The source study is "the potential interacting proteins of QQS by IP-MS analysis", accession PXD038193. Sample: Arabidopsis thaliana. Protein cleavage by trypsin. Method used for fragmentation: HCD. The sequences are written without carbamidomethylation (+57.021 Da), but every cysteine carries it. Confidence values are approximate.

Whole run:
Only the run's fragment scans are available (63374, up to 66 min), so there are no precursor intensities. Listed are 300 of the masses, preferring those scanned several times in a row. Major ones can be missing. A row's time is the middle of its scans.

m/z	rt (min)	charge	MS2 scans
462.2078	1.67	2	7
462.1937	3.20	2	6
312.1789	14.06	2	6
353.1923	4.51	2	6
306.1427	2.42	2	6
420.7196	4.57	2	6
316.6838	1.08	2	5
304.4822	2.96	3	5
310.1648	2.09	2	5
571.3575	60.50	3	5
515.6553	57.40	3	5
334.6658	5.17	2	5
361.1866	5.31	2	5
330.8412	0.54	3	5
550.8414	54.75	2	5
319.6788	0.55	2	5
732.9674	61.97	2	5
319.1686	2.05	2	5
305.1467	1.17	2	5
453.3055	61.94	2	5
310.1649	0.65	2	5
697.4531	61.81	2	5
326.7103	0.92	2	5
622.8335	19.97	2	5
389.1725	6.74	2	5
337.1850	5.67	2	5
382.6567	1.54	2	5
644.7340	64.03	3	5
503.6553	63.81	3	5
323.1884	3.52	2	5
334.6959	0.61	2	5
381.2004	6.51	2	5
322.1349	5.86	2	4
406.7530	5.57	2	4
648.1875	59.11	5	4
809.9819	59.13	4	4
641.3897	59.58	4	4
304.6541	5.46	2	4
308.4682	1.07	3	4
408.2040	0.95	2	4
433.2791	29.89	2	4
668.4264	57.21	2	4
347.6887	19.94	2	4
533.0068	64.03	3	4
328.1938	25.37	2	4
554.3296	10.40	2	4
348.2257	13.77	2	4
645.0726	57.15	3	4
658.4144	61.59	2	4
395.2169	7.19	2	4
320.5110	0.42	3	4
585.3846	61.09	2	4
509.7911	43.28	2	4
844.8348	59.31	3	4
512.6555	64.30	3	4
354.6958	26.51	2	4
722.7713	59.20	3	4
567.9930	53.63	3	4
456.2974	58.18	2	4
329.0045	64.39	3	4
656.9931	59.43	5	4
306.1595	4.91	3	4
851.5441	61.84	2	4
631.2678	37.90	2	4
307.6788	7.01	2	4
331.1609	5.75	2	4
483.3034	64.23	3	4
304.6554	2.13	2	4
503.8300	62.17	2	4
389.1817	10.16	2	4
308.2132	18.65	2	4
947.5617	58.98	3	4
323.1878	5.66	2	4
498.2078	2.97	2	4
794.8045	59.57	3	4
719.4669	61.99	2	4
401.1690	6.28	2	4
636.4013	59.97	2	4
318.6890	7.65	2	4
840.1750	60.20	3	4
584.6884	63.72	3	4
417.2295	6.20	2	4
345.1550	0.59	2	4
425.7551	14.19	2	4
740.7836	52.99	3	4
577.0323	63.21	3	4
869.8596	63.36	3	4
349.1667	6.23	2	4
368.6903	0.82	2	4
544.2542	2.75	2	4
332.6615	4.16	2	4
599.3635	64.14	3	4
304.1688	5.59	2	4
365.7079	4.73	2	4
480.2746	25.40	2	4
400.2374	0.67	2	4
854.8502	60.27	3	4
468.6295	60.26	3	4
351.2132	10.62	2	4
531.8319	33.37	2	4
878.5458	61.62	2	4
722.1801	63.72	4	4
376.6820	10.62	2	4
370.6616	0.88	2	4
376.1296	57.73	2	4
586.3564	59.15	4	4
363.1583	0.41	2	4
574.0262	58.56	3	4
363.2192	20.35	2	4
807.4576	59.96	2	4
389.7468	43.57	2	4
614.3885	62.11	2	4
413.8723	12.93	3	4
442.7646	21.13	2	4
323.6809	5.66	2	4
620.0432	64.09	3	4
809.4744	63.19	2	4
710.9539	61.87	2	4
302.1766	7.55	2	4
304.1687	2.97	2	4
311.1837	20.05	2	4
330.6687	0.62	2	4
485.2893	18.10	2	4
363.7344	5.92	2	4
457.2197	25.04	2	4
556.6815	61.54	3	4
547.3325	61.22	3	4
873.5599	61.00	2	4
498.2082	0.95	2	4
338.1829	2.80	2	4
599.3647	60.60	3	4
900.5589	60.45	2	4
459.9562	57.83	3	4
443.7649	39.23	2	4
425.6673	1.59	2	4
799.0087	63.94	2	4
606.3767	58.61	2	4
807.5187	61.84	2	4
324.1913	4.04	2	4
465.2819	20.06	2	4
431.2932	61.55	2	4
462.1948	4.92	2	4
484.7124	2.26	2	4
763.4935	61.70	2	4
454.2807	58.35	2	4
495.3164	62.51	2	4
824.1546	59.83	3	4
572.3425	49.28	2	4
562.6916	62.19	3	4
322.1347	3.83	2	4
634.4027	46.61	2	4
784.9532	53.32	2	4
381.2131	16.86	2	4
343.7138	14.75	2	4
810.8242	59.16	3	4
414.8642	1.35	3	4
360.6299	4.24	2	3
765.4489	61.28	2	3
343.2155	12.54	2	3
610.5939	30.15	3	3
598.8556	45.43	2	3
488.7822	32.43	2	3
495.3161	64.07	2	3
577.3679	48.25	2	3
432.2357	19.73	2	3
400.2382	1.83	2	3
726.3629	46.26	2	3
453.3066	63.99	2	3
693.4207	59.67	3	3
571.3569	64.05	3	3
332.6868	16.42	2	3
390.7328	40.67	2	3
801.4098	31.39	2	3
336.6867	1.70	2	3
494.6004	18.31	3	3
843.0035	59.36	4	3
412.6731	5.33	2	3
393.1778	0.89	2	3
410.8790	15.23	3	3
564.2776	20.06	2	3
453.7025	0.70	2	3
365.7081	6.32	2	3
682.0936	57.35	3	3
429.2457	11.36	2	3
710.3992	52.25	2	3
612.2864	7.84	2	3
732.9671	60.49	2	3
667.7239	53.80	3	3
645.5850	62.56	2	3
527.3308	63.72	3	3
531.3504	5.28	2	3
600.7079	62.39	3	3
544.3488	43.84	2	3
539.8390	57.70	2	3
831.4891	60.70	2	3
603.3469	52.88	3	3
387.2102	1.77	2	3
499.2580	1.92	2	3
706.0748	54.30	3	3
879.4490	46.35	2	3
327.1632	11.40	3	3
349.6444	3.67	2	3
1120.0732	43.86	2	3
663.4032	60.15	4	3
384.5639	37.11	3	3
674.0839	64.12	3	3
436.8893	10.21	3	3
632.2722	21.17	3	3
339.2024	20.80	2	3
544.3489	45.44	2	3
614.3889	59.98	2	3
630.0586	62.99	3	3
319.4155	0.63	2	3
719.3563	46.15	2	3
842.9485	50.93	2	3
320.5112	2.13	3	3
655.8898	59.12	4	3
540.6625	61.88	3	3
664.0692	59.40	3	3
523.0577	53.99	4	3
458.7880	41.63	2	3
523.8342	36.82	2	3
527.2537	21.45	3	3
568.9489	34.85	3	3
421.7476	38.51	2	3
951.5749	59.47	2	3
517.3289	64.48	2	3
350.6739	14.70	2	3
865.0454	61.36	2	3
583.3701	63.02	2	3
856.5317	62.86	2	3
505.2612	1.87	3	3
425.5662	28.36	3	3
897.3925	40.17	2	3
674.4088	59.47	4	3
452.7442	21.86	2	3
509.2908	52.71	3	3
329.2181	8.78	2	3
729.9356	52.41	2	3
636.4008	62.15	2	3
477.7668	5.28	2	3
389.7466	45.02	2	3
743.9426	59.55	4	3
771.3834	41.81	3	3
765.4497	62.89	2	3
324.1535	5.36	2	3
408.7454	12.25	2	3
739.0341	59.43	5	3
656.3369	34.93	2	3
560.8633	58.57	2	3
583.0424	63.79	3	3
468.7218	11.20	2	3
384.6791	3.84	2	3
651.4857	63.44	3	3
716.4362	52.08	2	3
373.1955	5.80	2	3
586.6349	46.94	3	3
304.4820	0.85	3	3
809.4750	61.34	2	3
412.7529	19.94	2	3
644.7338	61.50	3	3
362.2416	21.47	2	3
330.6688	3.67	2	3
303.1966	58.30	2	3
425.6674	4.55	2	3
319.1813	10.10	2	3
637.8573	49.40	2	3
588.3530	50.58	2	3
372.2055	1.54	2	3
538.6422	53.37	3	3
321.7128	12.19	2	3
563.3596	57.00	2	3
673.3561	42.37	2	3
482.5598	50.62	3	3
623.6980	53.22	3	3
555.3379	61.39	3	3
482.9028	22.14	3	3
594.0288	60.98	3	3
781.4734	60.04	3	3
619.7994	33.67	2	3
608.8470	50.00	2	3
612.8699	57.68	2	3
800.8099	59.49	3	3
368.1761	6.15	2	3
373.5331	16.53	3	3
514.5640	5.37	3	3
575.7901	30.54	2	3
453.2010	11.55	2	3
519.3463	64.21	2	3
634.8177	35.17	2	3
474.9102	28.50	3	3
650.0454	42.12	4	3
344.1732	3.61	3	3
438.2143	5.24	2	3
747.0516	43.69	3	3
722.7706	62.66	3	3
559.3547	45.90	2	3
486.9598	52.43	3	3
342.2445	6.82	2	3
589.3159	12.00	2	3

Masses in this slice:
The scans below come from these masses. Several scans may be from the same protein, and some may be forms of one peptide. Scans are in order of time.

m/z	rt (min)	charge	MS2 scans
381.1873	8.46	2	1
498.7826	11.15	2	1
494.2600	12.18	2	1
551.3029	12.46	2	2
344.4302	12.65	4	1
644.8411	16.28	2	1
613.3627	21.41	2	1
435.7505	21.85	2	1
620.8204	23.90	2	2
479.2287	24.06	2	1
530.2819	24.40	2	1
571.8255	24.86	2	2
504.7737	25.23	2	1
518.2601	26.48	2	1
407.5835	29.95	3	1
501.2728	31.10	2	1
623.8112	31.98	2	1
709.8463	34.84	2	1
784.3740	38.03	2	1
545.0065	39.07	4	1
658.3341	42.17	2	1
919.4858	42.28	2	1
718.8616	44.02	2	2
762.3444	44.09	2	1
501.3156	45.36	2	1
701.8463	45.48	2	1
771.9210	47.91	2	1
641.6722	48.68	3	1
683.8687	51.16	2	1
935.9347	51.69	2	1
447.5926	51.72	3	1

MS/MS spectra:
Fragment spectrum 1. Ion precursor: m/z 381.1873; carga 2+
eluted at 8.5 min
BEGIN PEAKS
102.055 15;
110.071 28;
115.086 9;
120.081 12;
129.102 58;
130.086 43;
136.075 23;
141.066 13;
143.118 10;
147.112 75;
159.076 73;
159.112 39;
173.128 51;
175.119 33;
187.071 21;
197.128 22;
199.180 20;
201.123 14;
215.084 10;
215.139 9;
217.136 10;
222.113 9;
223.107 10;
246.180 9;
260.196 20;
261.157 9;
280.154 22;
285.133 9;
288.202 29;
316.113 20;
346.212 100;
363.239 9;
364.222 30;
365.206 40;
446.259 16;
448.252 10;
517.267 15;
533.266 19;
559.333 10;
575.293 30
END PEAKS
Best hit: DAEDAIK, probable, 90%
Source protein: Serine/arginine-rich splicing factor SR34A (SR34A, A2RVS6)
Interpreted peaks: 147.112 -> y1 +K, 260.196 -> y2 +I, 446.259 -> y4 +DA, 187.071 -> b2 +DA, 316.113 -> b3 +E, 129.102 -> y1-H2O, 130.086 -> y1-NH3, 159.076 -> a2, 102.055 -> imm E

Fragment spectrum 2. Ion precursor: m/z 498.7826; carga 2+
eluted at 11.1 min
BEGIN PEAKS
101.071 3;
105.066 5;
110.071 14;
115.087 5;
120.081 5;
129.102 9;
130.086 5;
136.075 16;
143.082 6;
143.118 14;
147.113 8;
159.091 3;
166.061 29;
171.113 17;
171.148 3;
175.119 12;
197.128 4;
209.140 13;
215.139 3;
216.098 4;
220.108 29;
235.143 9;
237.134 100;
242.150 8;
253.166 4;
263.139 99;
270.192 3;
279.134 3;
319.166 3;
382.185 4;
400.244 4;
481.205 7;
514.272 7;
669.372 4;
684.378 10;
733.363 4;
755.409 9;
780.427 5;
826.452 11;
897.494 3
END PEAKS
Best hit: VAAAGINPQR, confident, 99%
Source protein: NAD-dependent malic enzyme 2, mitochondrial (NAD-ME2, Q8L7K9) (or a close relative)
Interpreted peaks: 175.119 -> y1 +R, 514.272 -> y4 +NPQ, 684.378 -> y6 +GI, 755.409 -> y7 +A, 826.452 -> y8 +A, 897.494 -> y9 +A, 171.113 -> b2 +VA, 242.150 -> b3 +A, 143.118 -> a2, 101.071 -> imm Q

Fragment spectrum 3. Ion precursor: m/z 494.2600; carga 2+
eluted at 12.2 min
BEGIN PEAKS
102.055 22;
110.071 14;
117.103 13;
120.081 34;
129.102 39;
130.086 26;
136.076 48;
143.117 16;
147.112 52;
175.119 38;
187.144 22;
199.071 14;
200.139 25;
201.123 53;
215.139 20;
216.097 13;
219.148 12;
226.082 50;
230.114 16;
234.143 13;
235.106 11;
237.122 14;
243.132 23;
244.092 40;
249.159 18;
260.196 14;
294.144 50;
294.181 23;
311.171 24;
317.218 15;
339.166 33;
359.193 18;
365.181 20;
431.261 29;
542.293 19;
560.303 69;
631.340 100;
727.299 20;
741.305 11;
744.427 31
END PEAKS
Best hit: ENLAENGIK, confident, 99%
Source protein: Uridine 5'-monophosphate synthase (PYRE-F, Q42586)
Interpreted peaks: 147.112 -> y1 +K, 260.196 -> y2 +I, 317.218 -> y3 +G, 431.261 -> y4 +N, 560.303 -> y5 +E, 631.340 -> y6 +A, 744.427 -> y7 +L, 244.092 -> b2 +EN, 129.102 -> y1-H2O, 130.086 -> y1-NH3, 542.293 -> y5-H2O, 226.082 -> b2-H2O, 339.166 -> b3-H2O, 102.055 -> a1, 216.097 -> a2

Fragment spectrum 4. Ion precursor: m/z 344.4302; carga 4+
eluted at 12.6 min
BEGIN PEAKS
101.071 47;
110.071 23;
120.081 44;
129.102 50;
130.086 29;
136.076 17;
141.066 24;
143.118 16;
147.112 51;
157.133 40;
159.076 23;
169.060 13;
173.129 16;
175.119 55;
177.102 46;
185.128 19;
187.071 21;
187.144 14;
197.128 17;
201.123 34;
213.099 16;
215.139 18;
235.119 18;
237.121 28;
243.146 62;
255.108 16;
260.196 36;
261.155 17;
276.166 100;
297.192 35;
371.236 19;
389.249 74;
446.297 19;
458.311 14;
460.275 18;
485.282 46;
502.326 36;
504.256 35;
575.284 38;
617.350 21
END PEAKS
Best hit: TAHEIDDPHVIK, probable, 90%
Source protein: MLP-like protein 423 (MLP423, Q93VR4)
Interpreted peaks: 147.112 -> y1 +K, 260.196 -> y2 +I, 297.192 -> y5++ +PHV, 129.102 -> y1-H2O, 130.086 -> y1-NH3, 110.071 -> imm H

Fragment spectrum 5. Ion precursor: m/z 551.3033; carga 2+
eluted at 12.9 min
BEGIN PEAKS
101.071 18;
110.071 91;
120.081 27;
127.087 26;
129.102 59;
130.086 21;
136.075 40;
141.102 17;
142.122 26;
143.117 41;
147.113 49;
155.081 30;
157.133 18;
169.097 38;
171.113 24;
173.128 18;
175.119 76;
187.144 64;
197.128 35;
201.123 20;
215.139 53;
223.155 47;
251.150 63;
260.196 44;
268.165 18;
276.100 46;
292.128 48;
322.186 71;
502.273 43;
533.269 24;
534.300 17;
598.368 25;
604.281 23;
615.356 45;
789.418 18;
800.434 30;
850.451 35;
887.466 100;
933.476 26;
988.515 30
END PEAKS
Best hit: ITSGQLNAAAR, confident, 99%
Source protein: Vesicle transport v-SNARE 11 (VTI11, Q9SEL6)
Interpreted peaks: 175.119 -> y1 +R, 502.273 -> y5, 615.356 -> y6 +L, 800.434 -> y8 +GQ, 887.466 -> y9 +S, 988.515 -> y10 +T, 215.139 -> b2 +IT, 197.128 -> b2-H2O, 187.144 -> a2, 101.071 -> imm Q

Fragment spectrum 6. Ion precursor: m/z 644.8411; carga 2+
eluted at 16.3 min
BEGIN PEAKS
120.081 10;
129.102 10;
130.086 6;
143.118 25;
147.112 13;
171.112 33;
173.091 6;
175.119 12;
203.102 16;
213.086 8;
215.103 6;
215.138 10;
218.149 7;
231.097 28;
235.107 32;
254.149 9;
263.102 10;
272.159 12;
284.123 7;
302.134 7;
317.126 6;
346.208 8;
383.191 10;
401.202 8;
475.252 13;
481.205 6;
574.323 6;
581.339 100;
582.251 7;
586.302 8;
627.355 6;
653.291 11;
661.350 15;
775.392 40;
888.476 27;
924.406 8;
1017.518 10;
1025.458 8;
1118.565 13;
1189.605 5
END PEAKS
Best hit: VATEINSVEQAK, confident, 99%
Source protein: Magnesium-chelatase subunit ChlI-2, chloroplastic (CHLI2, Q5XF33)
Interpreted peaks: 147.112 -> y1 +K, 218.149 -> y2 +A, 346.208 -> y3 +Q, 475.252 -> y4 +E, 574.323 -> y5 +V, 661.350 -> y6 +S, 775.392 -> y7 +N, 888.476 -> y8 +I, 1017.518 -> y9 +E, 1118.565 -> y10 +T, 1189.605 -> y11 +A, 171.112 -> b2 +VA, 272.159 -> b3 +T, 401.202 -> b4 +E, 129.102 -> y1-H2O, 130.086 -> y1-NH3, 586.302 -> y11-H2O++, 254.149 -> b3-H2O, 383.191 -> b4-H2O, 143.118 -> a2, 173.091 -> internal-AT, 203.102 -> internal-TE-CO, 213.086 -> internal-TE-H2O, 231.097 -> internal-TE, 284.123 -> internal-ATE-H2O, 302.134 -> internal-ATE

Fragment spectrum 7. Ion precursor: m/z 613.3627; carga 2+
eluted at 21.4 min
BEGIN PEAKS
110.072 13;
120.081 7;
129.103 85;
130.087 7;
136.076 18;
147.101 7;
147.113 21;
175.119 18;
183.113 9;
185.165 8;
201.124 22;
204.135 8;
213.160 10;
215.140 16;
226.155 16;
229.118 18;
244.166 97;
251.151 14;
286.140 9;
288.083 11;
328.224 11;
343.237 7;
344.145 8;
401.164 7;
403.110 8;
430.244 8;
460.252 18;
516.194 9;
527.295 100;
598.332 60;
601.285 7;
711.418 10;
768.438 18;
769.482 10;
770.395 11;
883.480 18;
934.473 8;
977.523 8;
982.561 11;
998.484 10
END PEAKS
Best hit: AGVKDEGLIVPK, probable, 90%
Source protein: hypothetical protein (AT9943_LOCUS3315, A0A7G2E0K4)
Interpreted peaks: 147.113 -> y1 +K, 244.166 -> y2 +P, 343.237 -> y3 +V, 770.395 -> b8, 883.480 -> b9 +I, 982.561 -> b10 +V, 129.103 -> y1-H2O, 130.087 -> y1-NH3, 226.155 -> y2-H2O
Further peaks fit a co-eluting peptide: LDDDGLAPPGTR [z=2] - 175.119 -> y1, 229.118 -> b2, 344.145 -> b3, 430.244 -> y4, 516.194 -> b5, 527.295 -> y5, 598.332 -> y6, 711.418 -> y7, 768.438 -> y8

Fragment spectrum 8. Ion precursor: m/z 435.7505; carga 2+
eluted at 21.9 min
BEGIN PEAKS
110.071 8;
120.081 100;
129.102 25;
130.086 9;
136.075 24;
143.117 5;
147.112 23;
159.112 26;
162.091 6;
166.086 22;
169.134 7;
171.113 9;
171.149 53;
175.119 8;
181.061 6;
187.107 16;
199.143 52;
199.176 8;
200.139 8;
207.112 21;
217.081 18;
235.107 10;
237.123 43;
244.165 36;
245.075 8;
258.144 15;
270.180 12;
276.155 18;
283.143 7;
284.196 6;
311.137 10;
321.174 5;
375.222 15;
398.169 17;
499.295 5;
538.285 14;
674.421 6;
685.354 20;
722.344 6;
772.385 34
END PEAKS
Best hit: DEGLIVPK, unlikely, 30%
Source protein: hypothetical protein (AT9943_LOCUS3315, A0A7G2E0K4), if the peptide is right
Interpreted peaks: 147.112 -> y1 +K, 244.165 -> y2 +P, 245.075 -> b2 +DE, 129.102 -> y1-H2O, 130.086 -> y1-NH3, 217.081 -> a2

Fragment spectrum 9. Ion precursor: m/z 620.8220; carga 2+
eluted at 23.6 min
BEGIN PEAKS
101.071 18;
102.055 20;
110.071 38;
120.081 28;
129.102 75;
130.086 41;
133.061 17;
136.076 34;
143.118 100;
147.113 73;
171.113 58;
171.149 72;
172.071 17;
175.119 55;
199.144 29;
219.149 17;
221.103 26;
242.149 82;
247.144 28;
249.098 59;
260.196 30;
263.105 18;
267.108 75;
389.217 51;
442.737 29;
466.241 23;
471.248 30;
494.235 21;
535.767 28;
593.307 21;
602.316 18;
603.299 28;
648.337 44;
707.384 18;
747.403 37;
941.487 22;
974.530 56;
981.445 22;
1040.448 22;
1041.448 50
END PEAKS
Best hit: GLEGHVMEQLK, confident, 99%
Source protein: Bet v I/Major latex protein domain-containing protein (At4g23680, A0A178V4S8) (or a close relative)
Interpreted peaks: 147.113 -> y1 +K, 260.196 -> y2 +L, 648.337 -> y5 +MEQ, 747.403 -> y6 +V, 442.737 -> y7++ +H, 941.487 -> y8 +G, 471.248 -> y8++, 535.767 -> y9++ +E, 171.113 -> b2 +GL, 494.235 -> b5 +EGH, 593.307 -> b6 +V, 981.445 -> b9 +MEQ, 129.102 -> y1-H2O, 130.086 -> y1-NH3, 143.118 -> a2, 466.241 -> a5, 101.071 -> imm Q, 102.055 -> imm E, 110.071 -> imm H

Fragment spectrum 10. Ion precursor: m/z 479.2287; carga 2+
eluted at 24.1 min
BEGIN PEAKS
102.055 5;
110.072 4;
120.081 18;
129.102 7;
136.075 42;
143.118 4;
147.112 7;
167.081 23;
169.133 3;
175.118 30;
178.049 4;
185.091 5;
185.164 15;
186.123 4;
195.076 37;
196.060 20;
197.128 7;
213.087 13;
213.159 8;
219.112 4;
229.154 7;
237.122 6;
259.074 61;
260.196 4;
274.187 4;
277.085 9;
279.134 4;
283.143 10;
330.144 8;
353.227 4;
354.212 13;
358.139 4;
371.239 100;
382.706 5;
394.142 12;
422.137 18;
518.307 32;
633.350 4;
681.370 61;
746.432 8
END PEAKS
Best hit: EM(ox)YFPVR, confident, 99%
Source protein: Large ribosomal subunit protein uL29w (RPL35D, Q9LZ41)
Interpreted peaks: 175.118 -> y1 +R, 274.187 -> y2 +V, 371.239 -> y3 +P, 518.307 -> y4 +F, 681.370 -> y5 +Y, 277.085 -> b2 +EM(ox), 353.227 -> y3-H2O, 354.212 -> y3-NH3, 213.087 -> b2-CH4SO, 259.074 -> b2-H2O, 422.137 -> b3-H2O, 102.055 -> a1, 169.133 -> internal-PV-CO, 197.128 -> internal-PV, 120.081 -> imm F, 136.075 -> imm Y

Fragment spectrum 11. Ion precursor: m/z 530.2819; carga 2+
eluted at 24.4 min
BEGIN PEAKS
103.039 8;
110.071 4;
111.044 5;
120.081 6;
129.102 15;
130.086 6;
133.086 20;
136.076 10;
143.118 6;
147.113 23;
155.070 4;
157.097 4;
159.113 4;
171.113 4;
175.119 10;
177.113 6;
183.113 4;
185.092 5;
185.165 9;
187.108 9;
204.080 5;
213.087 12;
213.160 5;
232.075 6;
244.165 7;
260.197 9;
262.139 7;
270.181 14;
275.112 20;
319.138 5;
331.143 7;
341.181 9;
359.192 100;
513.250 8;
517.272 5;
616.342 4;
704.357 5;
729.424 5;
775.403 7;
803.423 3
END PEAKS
Best hit: CAVLVGGIDR, likely, 80%
Source protein: DEAD-box ATP-dependent RNA helicase 10 (RH10, Q8GY84), if the peptide is right
Interpreted peaks: 175.119 -> y1 +R, 517.272 -> y5, 616.342 -> y6 +V, 729.424 -> y7 +L, 232.075 -> b2 +CA, 331.143 -> b3 +V, 204.080 -> a2

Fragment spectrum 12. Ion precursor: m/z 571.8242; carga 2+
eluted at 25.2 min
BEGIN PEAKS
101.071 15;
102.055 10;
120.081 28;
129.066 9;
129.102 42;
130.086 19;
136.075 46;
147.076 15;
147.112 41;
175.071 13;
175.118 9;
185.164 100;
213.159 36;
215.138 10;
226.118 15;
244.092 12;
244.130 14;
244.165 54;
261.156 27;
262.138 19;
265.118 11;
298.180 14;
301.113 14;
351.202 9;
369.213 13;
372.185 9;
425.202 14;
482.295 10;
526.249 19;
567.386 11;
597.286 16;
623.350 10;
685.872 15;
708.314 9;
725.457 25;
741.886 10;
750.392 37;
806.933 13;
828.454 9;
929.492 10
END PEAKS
Best hit: SSSGVSAPLIPK, probable, 90%
Source protein: Copper transporter 5 (COPT5, Q93VM8)
Interpreted peaks: 147.112 -> y1 +K, 244.165 -> y2 +P, 567.386 -> y5 +PLI, 725.457 -> y7 +SA, 175.071 -> b2 +SS, 129.102 -> y1-H2O, 130.086 -> y1-NH3, 244.092 -> b3-H2O, 301.113 -> b4-H2O, 147.076 -> a2, 226.118 -> internal-SGV-H2O, 244.130 -> internal-SGV, 369.213 -> internal-SAPL

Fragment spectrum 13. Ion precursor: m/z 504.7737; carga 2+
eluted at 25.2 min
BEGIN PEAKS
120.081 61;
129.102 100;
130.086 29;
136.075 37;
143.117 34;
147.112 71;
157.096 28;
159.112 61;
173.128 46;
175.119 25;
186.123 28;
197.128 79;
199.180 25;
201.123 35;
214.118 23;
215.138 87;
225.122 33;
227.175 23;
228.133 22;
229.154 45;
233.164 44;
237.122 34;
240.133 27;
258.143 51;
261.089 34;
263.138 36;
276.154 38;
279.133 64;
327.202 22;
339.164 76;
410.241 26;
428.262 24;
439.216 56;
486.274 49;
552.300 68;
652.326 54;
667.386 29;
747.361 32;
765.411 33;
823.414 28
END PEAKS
Best hit: ELNVLYEK picked at isotope +1, probable, 90%
Interpreted peaks: 147.112 -> y1 +K, 276.154 -> y2 +E, 439.216 -> y3 +Y, 552.300 -> y4 +L, 765.411 -> y6 +NV, 129.102 -> y1-H2O, 130.086 -> y1-NH3, 258.143 -> y2-H2O, 225.122 -> b2-H2O, 339.164 -> b3-H2O, 215.138 -> a2, 327.202 -> internal-LNV, 136.075 -> imm Y

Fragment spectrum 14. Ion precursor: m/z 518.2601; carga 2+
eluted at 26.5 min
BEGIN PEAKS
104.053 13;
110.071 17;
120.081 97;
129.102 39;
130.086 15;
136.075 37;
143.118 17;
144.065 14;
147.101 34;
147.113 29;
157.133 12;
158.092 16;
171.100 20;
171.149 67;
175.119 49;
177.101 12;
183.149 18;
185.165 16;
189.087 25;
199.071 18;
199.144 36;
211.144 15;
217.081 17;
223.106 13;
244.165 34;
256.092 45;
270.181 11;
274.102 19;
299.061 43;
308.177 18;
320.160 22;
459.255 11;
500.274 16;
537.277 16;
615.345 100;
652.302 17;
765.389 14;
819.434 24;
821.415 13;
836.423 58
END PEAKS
Best hit: DTGFPLTER, confident, 98%
Source protein: NAD-dependent malic enzyme 2, mitochondrial (NAD-ME2, Q8L7K9)
Interpreted peaks: 175.119 -> y1 +R, 615.345 -> y5, 308.177 -> y5++, 819.434 -> y7 +GF, 217.081 -> b2 +DT, 274.102 -> b3 +G, 158.092 -> y1-NH3, 199.071 -> b2-H2O, 256.092 -> b3-H2O, 189.087 -> a2, 183.149 -> internal-PL-CO, 211.144 -> internal-PL, 120.081 -> imm F
Further peaks fit a co-eluting peptide: VVALDQSFR [z=2] - 199.144 -> b2, 270.181 -> b3, 537.277 -> y4, 652.302 -> y5, 765.389 -> y6, 836.423 -> y7

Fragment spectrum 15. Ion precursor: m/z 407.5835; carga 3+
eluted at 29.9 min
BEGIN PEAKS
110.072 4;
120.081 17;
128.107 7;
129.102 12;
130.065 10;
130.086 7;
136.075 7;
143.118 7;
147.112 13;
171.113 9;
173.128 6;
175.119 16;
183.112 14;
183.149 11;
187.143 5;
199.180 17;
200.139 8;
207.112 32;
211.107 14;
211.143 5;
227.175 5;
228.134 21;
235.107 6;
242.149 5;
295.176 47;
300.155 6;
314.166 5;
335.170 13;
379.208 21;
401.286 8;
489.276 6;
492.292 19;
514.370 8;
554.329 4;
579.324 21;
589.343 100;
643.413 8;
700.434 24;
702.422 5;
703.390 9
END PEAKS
Best hit: ILQLHEIGAVK, likely, 70%
Source protein: Uridine 5'-monophosphate synthase (PYRE-F, Q42586), if the peptide is right
Interpreted peaks: 147.112 -> y1 +K, 554.329 -> y10++, 227.175 -> b2 +IL, 129.102 -> y1-H2O, 130.086 -> y1-NH3, 489.276 -> y9-NH3++, 199.180 -> a2, 110.072 -> imm H

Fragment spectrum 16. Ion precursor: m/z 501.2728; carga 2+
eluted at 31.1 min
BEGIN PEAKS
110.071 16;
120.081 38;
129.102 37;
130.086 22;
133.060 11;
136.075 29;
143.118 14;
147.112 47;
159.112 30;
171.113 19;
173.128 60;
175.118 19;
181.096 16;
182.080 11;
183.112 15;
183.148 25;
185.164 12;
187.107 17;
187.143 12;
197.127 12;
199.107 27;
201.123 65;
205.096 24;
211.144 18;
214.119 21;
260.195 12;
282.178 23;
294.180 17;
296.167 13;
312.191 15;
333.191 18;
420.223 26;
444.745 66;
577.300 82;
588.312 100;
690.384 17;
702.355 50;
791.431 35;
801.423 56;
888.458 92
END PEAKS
Best hit: ISVNPASWK, confident, 99%
Source protein: Uridine 5'-monophosphate synthase (PYRE-F, Q42586)
Interpreted peaks: 147.112 -> y1 +K, 333.191 -> y2 +W, 420.223 -> y3 +S, 588.312 -> y5 +PA, 702.355 -> y6 +N, 801.423 -> y7 +V, 888.458 -> y8 +S, 201.123 -> b2 +IS, 129.102 -> y1-H2O, 130.086 -> y1-NH3, 183.112 -> b2-H2O, 282.178 -> b3-H2O, 173.128 -> a2, 159.112 -> internal-SV-CO, 187.107 -> internal-SV, 214.119 -> internal-VN

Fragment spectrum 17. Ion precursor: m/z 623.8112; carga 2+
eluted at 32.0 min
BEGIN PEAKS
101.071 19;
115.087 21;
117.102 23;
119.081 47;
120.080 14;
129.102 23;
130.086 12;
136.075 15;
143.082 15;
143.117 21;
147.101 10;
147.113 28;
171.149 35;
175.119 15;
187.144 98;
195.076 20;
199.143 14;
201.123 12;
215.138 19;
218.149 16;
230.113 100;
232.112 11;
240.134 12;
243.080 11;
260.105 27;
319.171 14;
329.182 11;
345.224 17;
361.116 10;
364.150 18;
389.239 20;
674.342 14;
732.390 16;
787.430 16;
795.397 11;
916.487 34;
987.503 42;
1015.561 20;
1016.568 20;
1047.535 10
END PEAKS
Best hit: VCAELDVDGLR, confident, 99%
Source protein: Magnesium-chelatase subunit ChlI-2, chloroplastic (CHLI2, Q5XF33)
Interpreted peaks: 175.119 -> y1 +R, 345.224 -> y3 +GL, 674.342 -> y6 +DVD, 787.430 -> y7 +L, 987.503 -> y9 +AE, 260.105 -> b2 +VC, 232.112 -> a2

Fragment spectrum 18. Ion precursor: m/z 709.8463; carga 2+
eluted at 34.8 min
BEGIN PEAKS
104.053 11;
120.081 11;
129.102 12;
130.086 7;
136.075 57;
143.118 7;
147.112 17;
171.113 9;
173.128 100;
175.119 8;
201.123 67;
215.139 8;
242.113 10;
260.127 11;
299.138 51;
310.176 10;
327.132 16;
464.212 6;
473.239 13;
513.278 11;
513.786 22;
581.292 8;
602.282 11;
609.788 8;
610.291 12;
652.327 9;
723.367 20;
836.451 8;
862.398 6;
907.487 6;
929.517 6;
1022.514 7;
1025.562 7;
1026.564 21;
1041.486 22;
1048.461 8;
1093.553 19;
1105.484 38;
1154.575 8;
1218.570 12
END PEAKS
Best hit: SIIGGEM(ox)LEYYK, confident, 99%
Source protein: MLP-like protein 423 (MLP423, Q93VR4)
Interpreted peaks: 147.112 -> y1 +K, 310.176 -> y2 +Y, 473.239 -> y3 +Y, 602.282 -> y4 +E, 862.398 -> y6 +M(ox)L, 1048.461 -> y8 +GE, 1105.484 -> y9 +G, 1218.570 -> y10 +I, 609.788 -> y10++, 201.123 -> b2 +SI, 129.102 -> y1-H2O, 130.086 -> y1-NH3, 1041.486 -> y9-CH4SO, 1154.575 -> y10-CH4SO, 173.128 -> a2, 143.118 -> internal-IG-CO, 171.113 -> internal-IG, 299.138 -> internal-YY-CO, 327.132 -> internal-YY, 104.053 -> imm M, 136.075 -> imm Y, 610.291 -> y10++ isotope

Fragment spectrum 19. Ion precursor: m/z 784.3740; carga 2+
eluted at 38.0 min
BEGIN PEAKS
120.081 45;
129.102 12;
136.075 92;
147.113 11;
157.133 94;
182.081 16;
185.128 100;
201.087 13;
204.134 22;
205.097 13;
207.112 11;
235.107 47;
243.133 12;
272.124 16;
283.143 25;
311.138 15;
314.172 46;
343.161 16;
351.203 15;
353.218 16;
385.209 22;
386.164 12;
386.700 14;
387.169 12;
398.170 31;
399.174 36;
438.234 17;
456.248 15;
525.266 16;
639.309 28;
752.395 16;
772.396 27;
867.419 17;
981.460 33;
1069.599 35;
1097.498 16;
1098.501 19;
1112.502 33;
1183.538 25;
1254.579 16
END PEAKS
Best hit: ALEAAMNDINSSFGK, confident, 99%
Source protein: DNA repair protein recA homolog 1, chloroplastic (RECA, Q39199)
Interpreted peaks: 147.113 -> y1 +K, 204.134 -> y2 +G, 351.203 -> y3 +F, 438.234 -> y4 +S, 525.266 -> y5 +S, 639.309 -> y6 +N, 752.395 -> y7 +I, 867.419 -> y8 +D, 981.460 -> y9 +N, 1112.502 -> y10 +M, 1183.538 -> y11 +A, 1254.579 -> y12 +A, 185.128 -> b2 +AL, 314.172 -> b3 +E, 385.209 -> b4 +A, 456.248 -> b5 +A, 129.102 -> y1-H2O, 157.133 -> a2, 201.087 -> internal-EA, 205.097 -> internal-FG, 207.112 -> internal-SF-CO, 235.107 -> internal-SF, 243.133 -> internal-LE, 272.124 -> internal-EAA, 343.161 -> internal-NDI, 120.081 -> imm F

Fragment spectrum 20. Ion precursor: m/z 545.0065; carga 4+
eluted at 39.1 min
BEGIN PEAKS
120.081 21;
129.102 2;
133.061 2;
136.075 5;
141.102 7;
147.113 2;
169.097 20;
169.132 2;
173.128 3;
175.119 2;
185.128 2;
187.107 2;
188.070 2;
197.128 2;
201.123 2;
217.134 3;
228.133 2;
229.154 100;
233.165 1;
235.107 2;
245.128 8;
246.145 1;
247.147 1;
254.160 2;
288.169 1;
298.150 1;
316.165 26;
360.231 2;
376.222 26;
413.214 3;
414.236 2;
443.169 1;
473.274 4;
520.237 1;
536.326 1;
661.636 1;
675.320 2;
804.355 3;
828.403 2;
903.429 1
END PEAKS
Best hit: VPPRPPCYCFVEFEHSR, probable, 90%
Source protein: Serine/arginine-rich splicing factor SR34A (SR34A, A2RVS6)
Interpreted peaks: 175.119 -> y1 +R, 675.320 -> y5, 804.355 -> y6 +E, 903.429 -> y7 +V, 520.237 -> y16++++, 197.128 -> b2 +VP, 245.128 -> y2-NH3, 217.134 -> b4-NH3++, 169.132 -> a2, 120.081 -> imm F, 136.075 -> imm Y

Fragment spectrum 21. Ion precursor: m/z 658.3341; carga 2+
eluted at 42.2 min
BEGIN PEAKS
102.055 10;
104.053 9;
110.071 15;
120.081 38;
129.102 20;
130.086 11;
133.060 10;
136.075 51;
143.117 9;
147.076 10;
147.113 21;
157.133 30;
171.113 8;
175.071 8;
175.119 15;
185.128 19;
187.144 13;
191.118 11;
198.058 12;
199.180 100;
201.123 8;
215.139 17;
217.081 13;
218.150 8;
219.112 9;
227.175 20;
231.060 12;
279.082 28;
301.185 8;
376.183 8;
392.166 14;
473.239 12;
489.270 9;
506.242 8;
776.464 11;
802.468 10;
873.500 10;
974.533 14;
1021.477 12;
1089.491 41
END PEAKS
Best hit: IIGGEMLEYYK, possible, 55%
Source protein: MLP-like protein 423 (MLP423, Q93VR4), if the peptide is right
Interpreted peaks: 147.113 -> y1 +K, 473.239 -> y3 +YY, 1089.491 -> y9, 227.175 -> b2 +II, 129.102 -> y1-H2O, 130.086 -> y1-NH3, 199.180 -> a2, 102.055 -> imm E, 104.053 -> imm M, 136.075 -> imm Y

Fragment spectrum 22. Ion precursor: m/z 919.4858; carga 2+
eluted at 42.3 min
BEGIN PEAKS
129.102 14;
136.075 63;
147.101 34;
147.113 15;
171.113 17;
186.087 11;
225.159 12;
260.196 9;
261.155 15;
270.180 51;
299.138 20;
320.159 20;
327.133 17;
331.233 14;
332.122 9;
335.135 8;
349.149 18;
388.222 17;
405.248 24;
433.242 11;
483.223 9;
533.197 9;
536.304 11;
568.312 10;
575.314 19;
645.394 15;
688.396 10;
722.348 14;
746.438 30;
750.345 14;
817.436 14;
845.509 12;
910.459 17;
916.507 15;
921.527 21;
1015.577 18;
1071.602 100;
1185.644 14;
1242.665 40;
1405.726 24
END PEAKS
Best hit: IGVYYGNPEVTSGGIALK, confident, 99%
Source protein: DNA repair protein recA homolog 1, chloroplastic (RECA, Q39199)
Interpreted peaks: 147.113 -> y1 +K, 260.196 -> y2 +L, 331.233 -> y3 +A, 645.394 -> y7, 746.438 -> y8 +T, 845.509 -> y9 +V, 1071.602 -> y11 +PE, 536.304 -> y11++, 1185.644 -> y12 +N, 1242.665 -> y13 +G, 1405.726 -> y14 +Y, 171.113 -> b2 +IG, 270.180 -> b3 +V, 433.242 -> b4 +Y, 129.102 -> y1-H2O, 750.345 -> b7-NH3, 405.248 -> a4, 299.138 -> internal-YY-CO, 320.159 -> internal-GVY, 327.133 -> internal-YY, 335.135 -> internal-YGN, 483.223 -> internal-GVYY, 136.075 -> imm Y

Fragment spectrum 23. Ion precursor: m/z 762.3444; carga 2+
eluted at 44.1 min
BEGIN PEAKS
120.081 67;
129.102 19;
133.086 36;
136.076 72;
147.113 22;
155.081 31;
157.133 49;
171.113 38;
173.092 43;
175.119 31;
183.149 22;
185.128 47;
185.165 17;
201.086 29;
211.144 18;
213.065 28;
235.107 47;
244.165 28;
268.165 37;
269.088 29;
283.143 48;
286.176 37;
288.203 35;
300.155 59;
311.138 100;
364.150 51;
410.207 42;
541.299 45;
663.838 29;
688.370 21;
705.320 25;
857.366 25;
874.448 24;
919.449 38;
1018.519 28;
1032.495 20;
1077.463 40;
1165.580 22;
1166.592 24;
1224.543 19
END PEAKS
Best hit: LADFGYSTDMFEK, probable, 90%
Source protein: Probable methyltransferase PMT8 (At1g04430, Q940J9)
Interpreted peaks: 147.113 -> y1 +K, 857.366 -> y7, 1077.463 -> y9 +GY, 1224.543 -> y10 +F, 185.128 -> b2 +LA, 300.155 -> b3 +D, 129.102 -> y1-H2O, 157.133 -> a2, 120.081 -> imm F, 136.076 -> imm Y

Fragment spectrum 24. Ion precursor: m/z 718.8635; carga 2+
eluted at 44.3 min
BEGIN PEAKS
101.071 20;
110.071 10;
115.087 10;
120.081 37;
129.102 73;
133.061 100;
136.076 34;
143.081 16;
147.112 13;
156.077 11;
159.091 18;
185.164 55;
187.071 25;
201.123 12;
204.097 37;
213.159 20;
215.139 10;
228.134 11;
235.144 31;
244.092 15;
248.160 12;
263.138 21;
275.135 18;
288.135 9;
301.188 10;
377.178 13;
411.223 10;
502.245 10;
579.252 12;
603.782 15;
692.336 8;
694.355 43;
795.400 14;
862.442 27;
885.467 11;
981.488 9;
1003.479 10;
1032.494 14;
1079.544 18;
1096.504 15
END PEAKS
Best hit: IVQDWTPWYTK, confident, 99%
Source protein: Serine carboxypeptidase-like 34 (SCPL34, Q0WPR4)
Interpreted peaks: 147.112 -> y1 +K, 248.160 -> y2 +T, 411.223 -> y3 +Y, 694.355 -> y5 +PW, 795.400 -> y6 +T, 981.488 -> y7 +W, 1096.504 -> y8 +D, 213.159 -> b2 +IV, 129.102 -> y1-H2O, 603.782 -> y9-H2O++, 185.164 -> a2, 101.071 -> imm Q, 136.076 -> imm Y, 159.091 -> imm W

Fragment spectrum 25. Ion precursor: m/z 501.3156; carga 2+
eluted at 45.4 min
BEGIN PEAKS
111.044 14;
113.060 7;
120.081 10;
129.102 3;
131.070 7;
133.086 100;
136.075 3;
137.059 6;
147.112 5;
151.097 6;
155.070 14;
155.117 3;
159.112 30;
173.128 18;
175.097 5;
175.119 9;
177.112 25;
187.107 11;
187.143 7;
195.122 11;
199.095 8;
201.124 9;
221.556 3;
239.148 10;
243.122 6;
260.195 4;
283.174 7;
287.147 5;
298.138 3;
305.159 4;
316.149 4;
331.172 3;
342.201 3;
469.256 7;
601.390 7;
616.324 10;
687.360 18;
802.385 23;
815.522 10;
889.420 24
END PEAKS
Best hit: SVTIVELIK, likely, 65%
Source protein: hypothetical protein (AT9943_LOCUS1748, A0A7G2DUN1), if the peptide is right
Interpreted peaks: 147.112 -> y1 +K, 260.195 -> y2 +I, 601.390 -> y5 +VEL, 815.522 -> y7 +TI, 187.107 -> b2 +SV, 129.102 -> y1-H2O, 159.112 -> a2

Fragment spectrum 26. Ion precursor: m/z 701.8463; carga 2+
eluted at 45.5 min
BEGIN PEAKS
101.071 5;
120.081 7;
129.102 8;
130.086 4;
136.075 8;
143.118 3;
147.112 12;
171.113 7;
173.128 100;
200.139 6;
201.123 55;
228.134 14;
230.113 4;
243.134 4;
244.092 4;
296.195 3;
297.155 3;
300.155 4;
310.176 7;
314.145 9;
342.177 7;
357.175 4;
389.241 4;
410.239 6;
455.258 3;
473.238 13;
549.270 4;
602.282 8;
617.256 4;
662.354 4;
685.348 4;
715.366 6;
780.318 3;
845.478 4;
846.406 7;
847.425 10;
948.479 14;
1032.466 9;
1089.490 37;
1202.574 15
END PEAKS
Relative to scan 18, this peptide measures about 16.00 Da lighter. Shared peaks include scan 18's b2, y1, y2, y3 and y4. Shifted by that mass: that scan's y6 to 846.406, y8 to 1032.466, y9 to 1089.490, y10 to 1202.574.
Best hit: SIIGGEMLEYYK, confident, 99%
Source protein: MLP-like protein 423 (MLP423, Q93VR4)
Interpreted peaks: 147.112 -> y1 +K, 310.176 -> y2 +Y, 473.238 -> y3 +Y, 602.282 -> y4 +E, 715.366 -> y5 +L, 846.406 -> y6 +M, 1032.466 -> y8 +GE, 1089.490 -> y9 +G, 1202.574 -> y10 +I, 201.123 -> b2 +SI, 129.102 -> y1-H2O, 130.086 -> y1-NH3, 296.195 -> b3-H2O, 410.239 -> b5-H2O, 173.128 -> a2, 143.118 -> internal-IG-CO, 171.113 -> internal-IG, 228.134 -> internal-IGG, 243.134 -> internal-LE, 244.092 -> internal-GGE, 357.175 -> internal-IGGE, 136.075 -> imm Y

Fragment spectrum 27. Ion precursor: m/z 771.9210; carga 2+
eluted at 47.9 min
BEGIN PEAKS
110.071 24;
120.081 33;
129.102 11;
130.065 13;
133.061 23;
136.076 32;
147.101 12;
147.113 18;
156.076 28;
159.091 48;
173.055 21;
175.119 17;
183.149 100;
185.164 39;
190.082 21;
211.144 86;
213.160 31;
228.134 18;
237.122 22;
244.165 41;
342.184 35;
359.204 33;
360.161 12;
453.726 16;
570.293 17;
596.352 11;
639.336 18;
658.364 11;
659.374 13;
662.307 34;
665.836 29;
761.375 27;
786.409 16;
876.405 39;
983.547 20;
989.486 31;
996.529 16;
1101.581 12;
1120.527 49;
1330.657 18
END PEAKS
Best hit: VLPIMLDVGTNNEK, probable, 90%
Source protein: NAD-dependent malic enzyme 2, mitochondrial (NAD-ME2, Q8L7K9)
Interpreted peaks: 147.113 -> y1 +K, 662.307 -> y6, 761.375 -> y7 +V, 876.405 -> y8 +D, 989.486 -> y9 +L, 1120.527 -> y10 +M, 1330.657 -> y12 +PI, 665.836 -> y12++, 213.160 -> b2 +VL, 129.102 -> y1-H2O, 185.164 -> a2, 342.184 -> internal-PIM, 360.161 -> internal-MLD, 570.293 -> internal-PIMLD

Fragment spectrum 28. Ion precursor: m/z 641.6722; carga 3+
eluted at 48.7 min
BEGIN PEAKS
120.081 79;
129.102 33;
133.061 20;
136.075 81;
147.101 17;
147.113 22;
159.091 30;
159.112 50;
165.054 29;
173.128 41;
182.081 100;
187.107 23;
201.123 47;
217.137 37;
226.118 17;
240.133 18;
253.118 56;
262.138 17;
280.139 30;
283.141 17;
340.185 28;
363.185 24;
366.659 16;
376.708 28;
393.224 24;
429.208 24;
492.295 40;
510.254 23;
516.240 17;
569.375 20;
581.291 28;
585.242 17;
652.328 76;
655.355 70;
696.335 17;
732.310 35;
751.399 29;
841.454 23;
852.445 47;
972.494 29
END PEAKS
Best hit: AAHIVYPYGVTVAAFTDK, confident, 99%
Source protein: hypothetical protein (AT9943_LOCUS3315, A0A7G2E0K4)
Interpreted peaks: 147.113 -> y1 +K, 262.138 -> y2 +D, 363.185 -> y3 +T, 510.254 -> y4 +F, 581.291 -> y5 +A, 652.328 -> y6 +A, 751.399 -> y7 +V, 852.445 -> y8 +T, 280.139 -> b3 +AAH, 393.224 -> b4 +I, 492.295 -> b5 +V, 655.355 -> b6 +Y, 376.708 -> b7++ +P, 972.494 -> b9 +YG, 129.102 -> y1-H2O, 173.128 -> internal-VT-CO, 201.123 -> internal-VT, 120.081 -> imm F, 136.075 -> imm Y

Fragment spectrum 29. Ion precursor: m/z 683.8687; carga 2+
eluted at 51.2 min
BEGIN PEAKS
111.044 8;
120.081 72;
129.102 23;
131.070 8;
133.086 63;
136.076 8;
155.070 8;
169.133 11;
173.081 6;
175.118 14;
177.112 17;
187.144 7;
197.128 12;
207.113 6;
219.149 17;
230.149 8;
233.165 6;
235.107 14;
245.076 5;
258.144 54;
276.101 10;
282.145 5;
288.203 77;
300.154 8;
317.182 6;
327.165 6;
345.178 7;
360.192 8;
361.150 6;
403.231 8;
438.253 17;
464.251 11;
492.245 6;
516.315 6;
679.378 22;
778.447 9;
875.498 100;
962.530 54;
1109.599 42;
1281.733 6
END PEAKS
Best hit: SGIFSPVYIDLR, confident, 99%
Source protein: Uridine 5'-monophosphate synthase (PYRE-F, Q42586)
Interpreted peaks: 175.118 -> y1 +R, 288.203 -> y2 +L, 403.231 -> y3 +D, 516.315 -> y4 +I, 679.378 -> y5 +Y, 778.447 -> y6 +V, 875.498 -> y7 +P, 438.253 -> y7++, 962.530 -> y8 +S, 1109.599 -> y9 +F, 258.144 -> b3 +SGI, 492.245 -> b5 +FS, 230.149 -> a3, 464.251 -> a5, 169.133 -> internal-PV-CO, 197.128 -> internal-PV, 207.113 -> internal-FS-CO, 235.107 -> internal-FS, 360.192 -> internal-PVY, 120.081 -> imm F, 136.076 -> imm Y

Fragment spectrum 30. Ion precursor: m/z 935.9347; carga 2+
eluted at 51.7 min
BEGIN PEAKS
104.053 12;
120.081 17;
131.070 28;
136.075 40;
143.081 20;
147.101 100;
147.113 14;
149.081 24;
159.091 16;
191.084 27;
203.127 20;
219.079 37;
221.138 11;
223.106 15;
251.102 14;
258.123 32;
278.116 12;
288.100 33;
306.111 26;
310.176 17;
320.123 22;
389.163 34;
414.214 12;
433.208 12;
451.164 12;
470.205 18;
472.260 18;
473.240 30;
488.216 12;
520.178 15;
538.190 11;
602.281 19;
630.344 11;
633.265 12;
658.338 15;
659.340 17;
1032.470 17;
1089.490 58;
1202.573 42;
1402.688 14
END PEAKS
Relative to scan 26, this peptide measures about 468.18 Da heavier. Recurring here: that scan's y1, y2, y3, y4, y8, y9 and y10.
Best hit: SMSYSIIGGEMLEYYK, confident, 99%
Source protein: MLP-like protein 423 (MLP423, Q93VR4)
Interpreted peaks: 147.113 -> y1 +K, 310.176 -> y2 +Y, 473.240 -> y3 +Y, 602.281 -> y4 +E, 1032.470 -> y8, 1089.490 -> y9 +G, 1202.573 -> y10 +I, 658.338 -> y11++ +I, 1402.688 -> y12 +S, 219.079 -> b2 +SM, 306.111 -> b3 +S, 288.100 -> b3-H2O, 451.164 -> b4-H2O, 538.190 -> b5-H2O, 191.084 -> a2, 278.116 -> a3, 223.106 -> internal-SY-CO, 251.102 -> internal-SY, 104.053 -> imm M, 136.075 -> imm Y

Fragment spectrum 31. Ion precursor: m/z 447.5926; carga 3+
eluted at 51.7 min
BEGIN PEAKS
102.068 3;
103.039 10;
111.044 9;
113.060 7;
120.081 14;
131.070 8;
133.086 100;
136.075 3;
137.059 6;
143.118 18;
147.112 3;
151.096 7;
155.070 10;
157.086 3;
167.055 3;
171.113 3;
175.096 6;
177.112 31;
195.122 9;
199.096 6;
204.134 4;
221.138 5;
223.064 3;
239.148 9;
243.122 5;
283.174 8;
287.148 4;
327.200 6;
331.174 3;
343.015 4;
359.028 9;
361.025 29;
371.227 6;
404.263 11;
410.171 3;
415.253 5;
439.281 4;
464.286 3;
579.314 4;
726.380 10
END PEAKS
Best hit: unassigned

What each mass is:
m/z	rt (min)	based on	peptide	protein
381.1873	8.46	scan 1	DAEDAIK	SR34A
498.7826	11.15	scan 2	VAAAGINPQR	NAD-ME2 (or a close relative)
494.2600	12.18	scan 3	ENLAENGIK	PYRE-F
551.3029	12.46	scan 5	ITSGQLNAAAR	VTI11
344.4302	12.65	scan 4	TAHEIDDPHVIK	MLP423
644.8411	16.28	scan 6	VATEINSVEQAK	CHLI2
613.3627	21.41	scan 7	AGVKDEGLIVPK	hypothetical protein (A0A7G2E0K4)
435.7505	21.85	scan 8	DEGLIVPK (only a guess)	hypothetical protein (A0A7G2E0K4), if the peptide is right
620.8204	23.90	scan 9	GLEGHVMEQLK	Bet v I/Major latex protein domain-containing protein (A0A178V4S8) (or a close relative)
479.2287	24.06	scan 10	EM(ox)YFPVR	RPL35D
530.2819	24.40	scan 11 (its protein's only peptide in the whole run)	CAVLVGGIDR (uncertain)	RH10, if the peptide is right (rests on one peptide)
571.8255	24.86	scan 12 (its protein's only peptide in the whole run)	SSSGVSAPLIPK	COPT5 (rests on one peptide)
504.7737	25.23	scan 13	ELNVLYEK picked at isotope +1	-
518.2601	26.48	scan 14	DTGFPLTER	NAD-ME2
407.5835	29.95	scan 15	ILQLHEIGAVK (uncertain)	PYRE-F, if the peptide is right
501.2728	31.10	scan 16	ISVNPASWK	PYRE-F
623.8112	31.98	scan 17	VCAELDVDGLR	CHLI2
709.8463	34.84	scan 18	SIIGGEM(ox)LEYYK	MLP423
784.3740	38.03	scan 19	ALEAAMNDINSSFGK	RECA
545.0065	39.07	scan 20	VPPRPPCYCFVEFEHSR	SR34A
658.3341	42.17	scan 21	IIGGEMLEYYK (uncertain)	MLP423, if the peptide is right
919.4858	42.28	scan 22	IGVYYGNPEVTSGGIALK	RECA
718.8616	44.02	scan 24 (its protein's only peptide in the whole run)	IVQDWTPWYTK	SCPL34 (rests on one peptide)
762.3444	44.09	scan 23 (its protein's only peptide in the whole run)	LADFGYSTDMFEK	At1g04430 (rests on one peptide)
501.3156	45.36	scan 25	SVTIVELIK (uncertain)	hypothetical protein (A0A7G2DUN1), if the peptide is right
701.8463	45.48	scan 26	SIIGGEMLEYYK	MLP423
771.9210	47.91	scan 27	VLPIMLDVGTNNEK	NAD-ME2
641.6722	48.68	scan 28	AAHIVYPYGVTVAAFTDK	hypothetical protein (A0A7G2E0K4)
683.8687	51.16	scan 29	SGIFSPVYIDLR	PYRE-F
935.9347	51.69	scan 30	SMSYSIIGGEMLEYYK	MLP423
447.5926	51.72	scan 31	unknown	-

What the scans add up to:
- Scans 1 and 20: 2 peptides of Serine/arginine-rich splicing factor SR34A (SR34A, A2RVS6). These scans cover residues 40-63 of its 300 residues.
- Scans 2, 14 and 27: 3 peptides of NAD-dependent malic enzyme 2, mitochondrial (NAD-ME2, Q8L7K9). These scans cover residues 51-59 and 212-235 of its 607 residues. 1 of the peptides could also come from a close relative.
- Scans 3, 16 and 29: 3 peptides of Uridine 5'-monophosphate synthase (PYRE-F, Q42586). These scans cover residues 26-37, 156-164 and 392-400 of its 476 residues. Scan 15 may belong here too.
- Scans 4, 18, 26 and 30: 3 peptides of MLP-like protein 423 (MLP423, Q93VR4). These scans cover residues 83-98 and 124-135 of its 155 residues. Scan 21 may belong here too.
- Scans 6 and 17: 2 peptides of Magnesium-chelatase subunit ChlI-2, chloroplastic (CHLI2, Q5XF33). These scans cover residues 59-70 and 347-357 of its 418 residues.
- Scans 7 and 28: 2 peptides of hypothetical protein (AT9943_LOCUS3315, A0A7G2E0K4). These scans cover residues 215-232 and 243-254 of its 319 residues. Scan 8 may belong here too.
- Scans 19 and 22: 2 peptides of DNA repair protein recA homolog 1, chloroplastic (RECA, Q39199). These scans cover residues 86-100 and 275-292 of its 439 residues.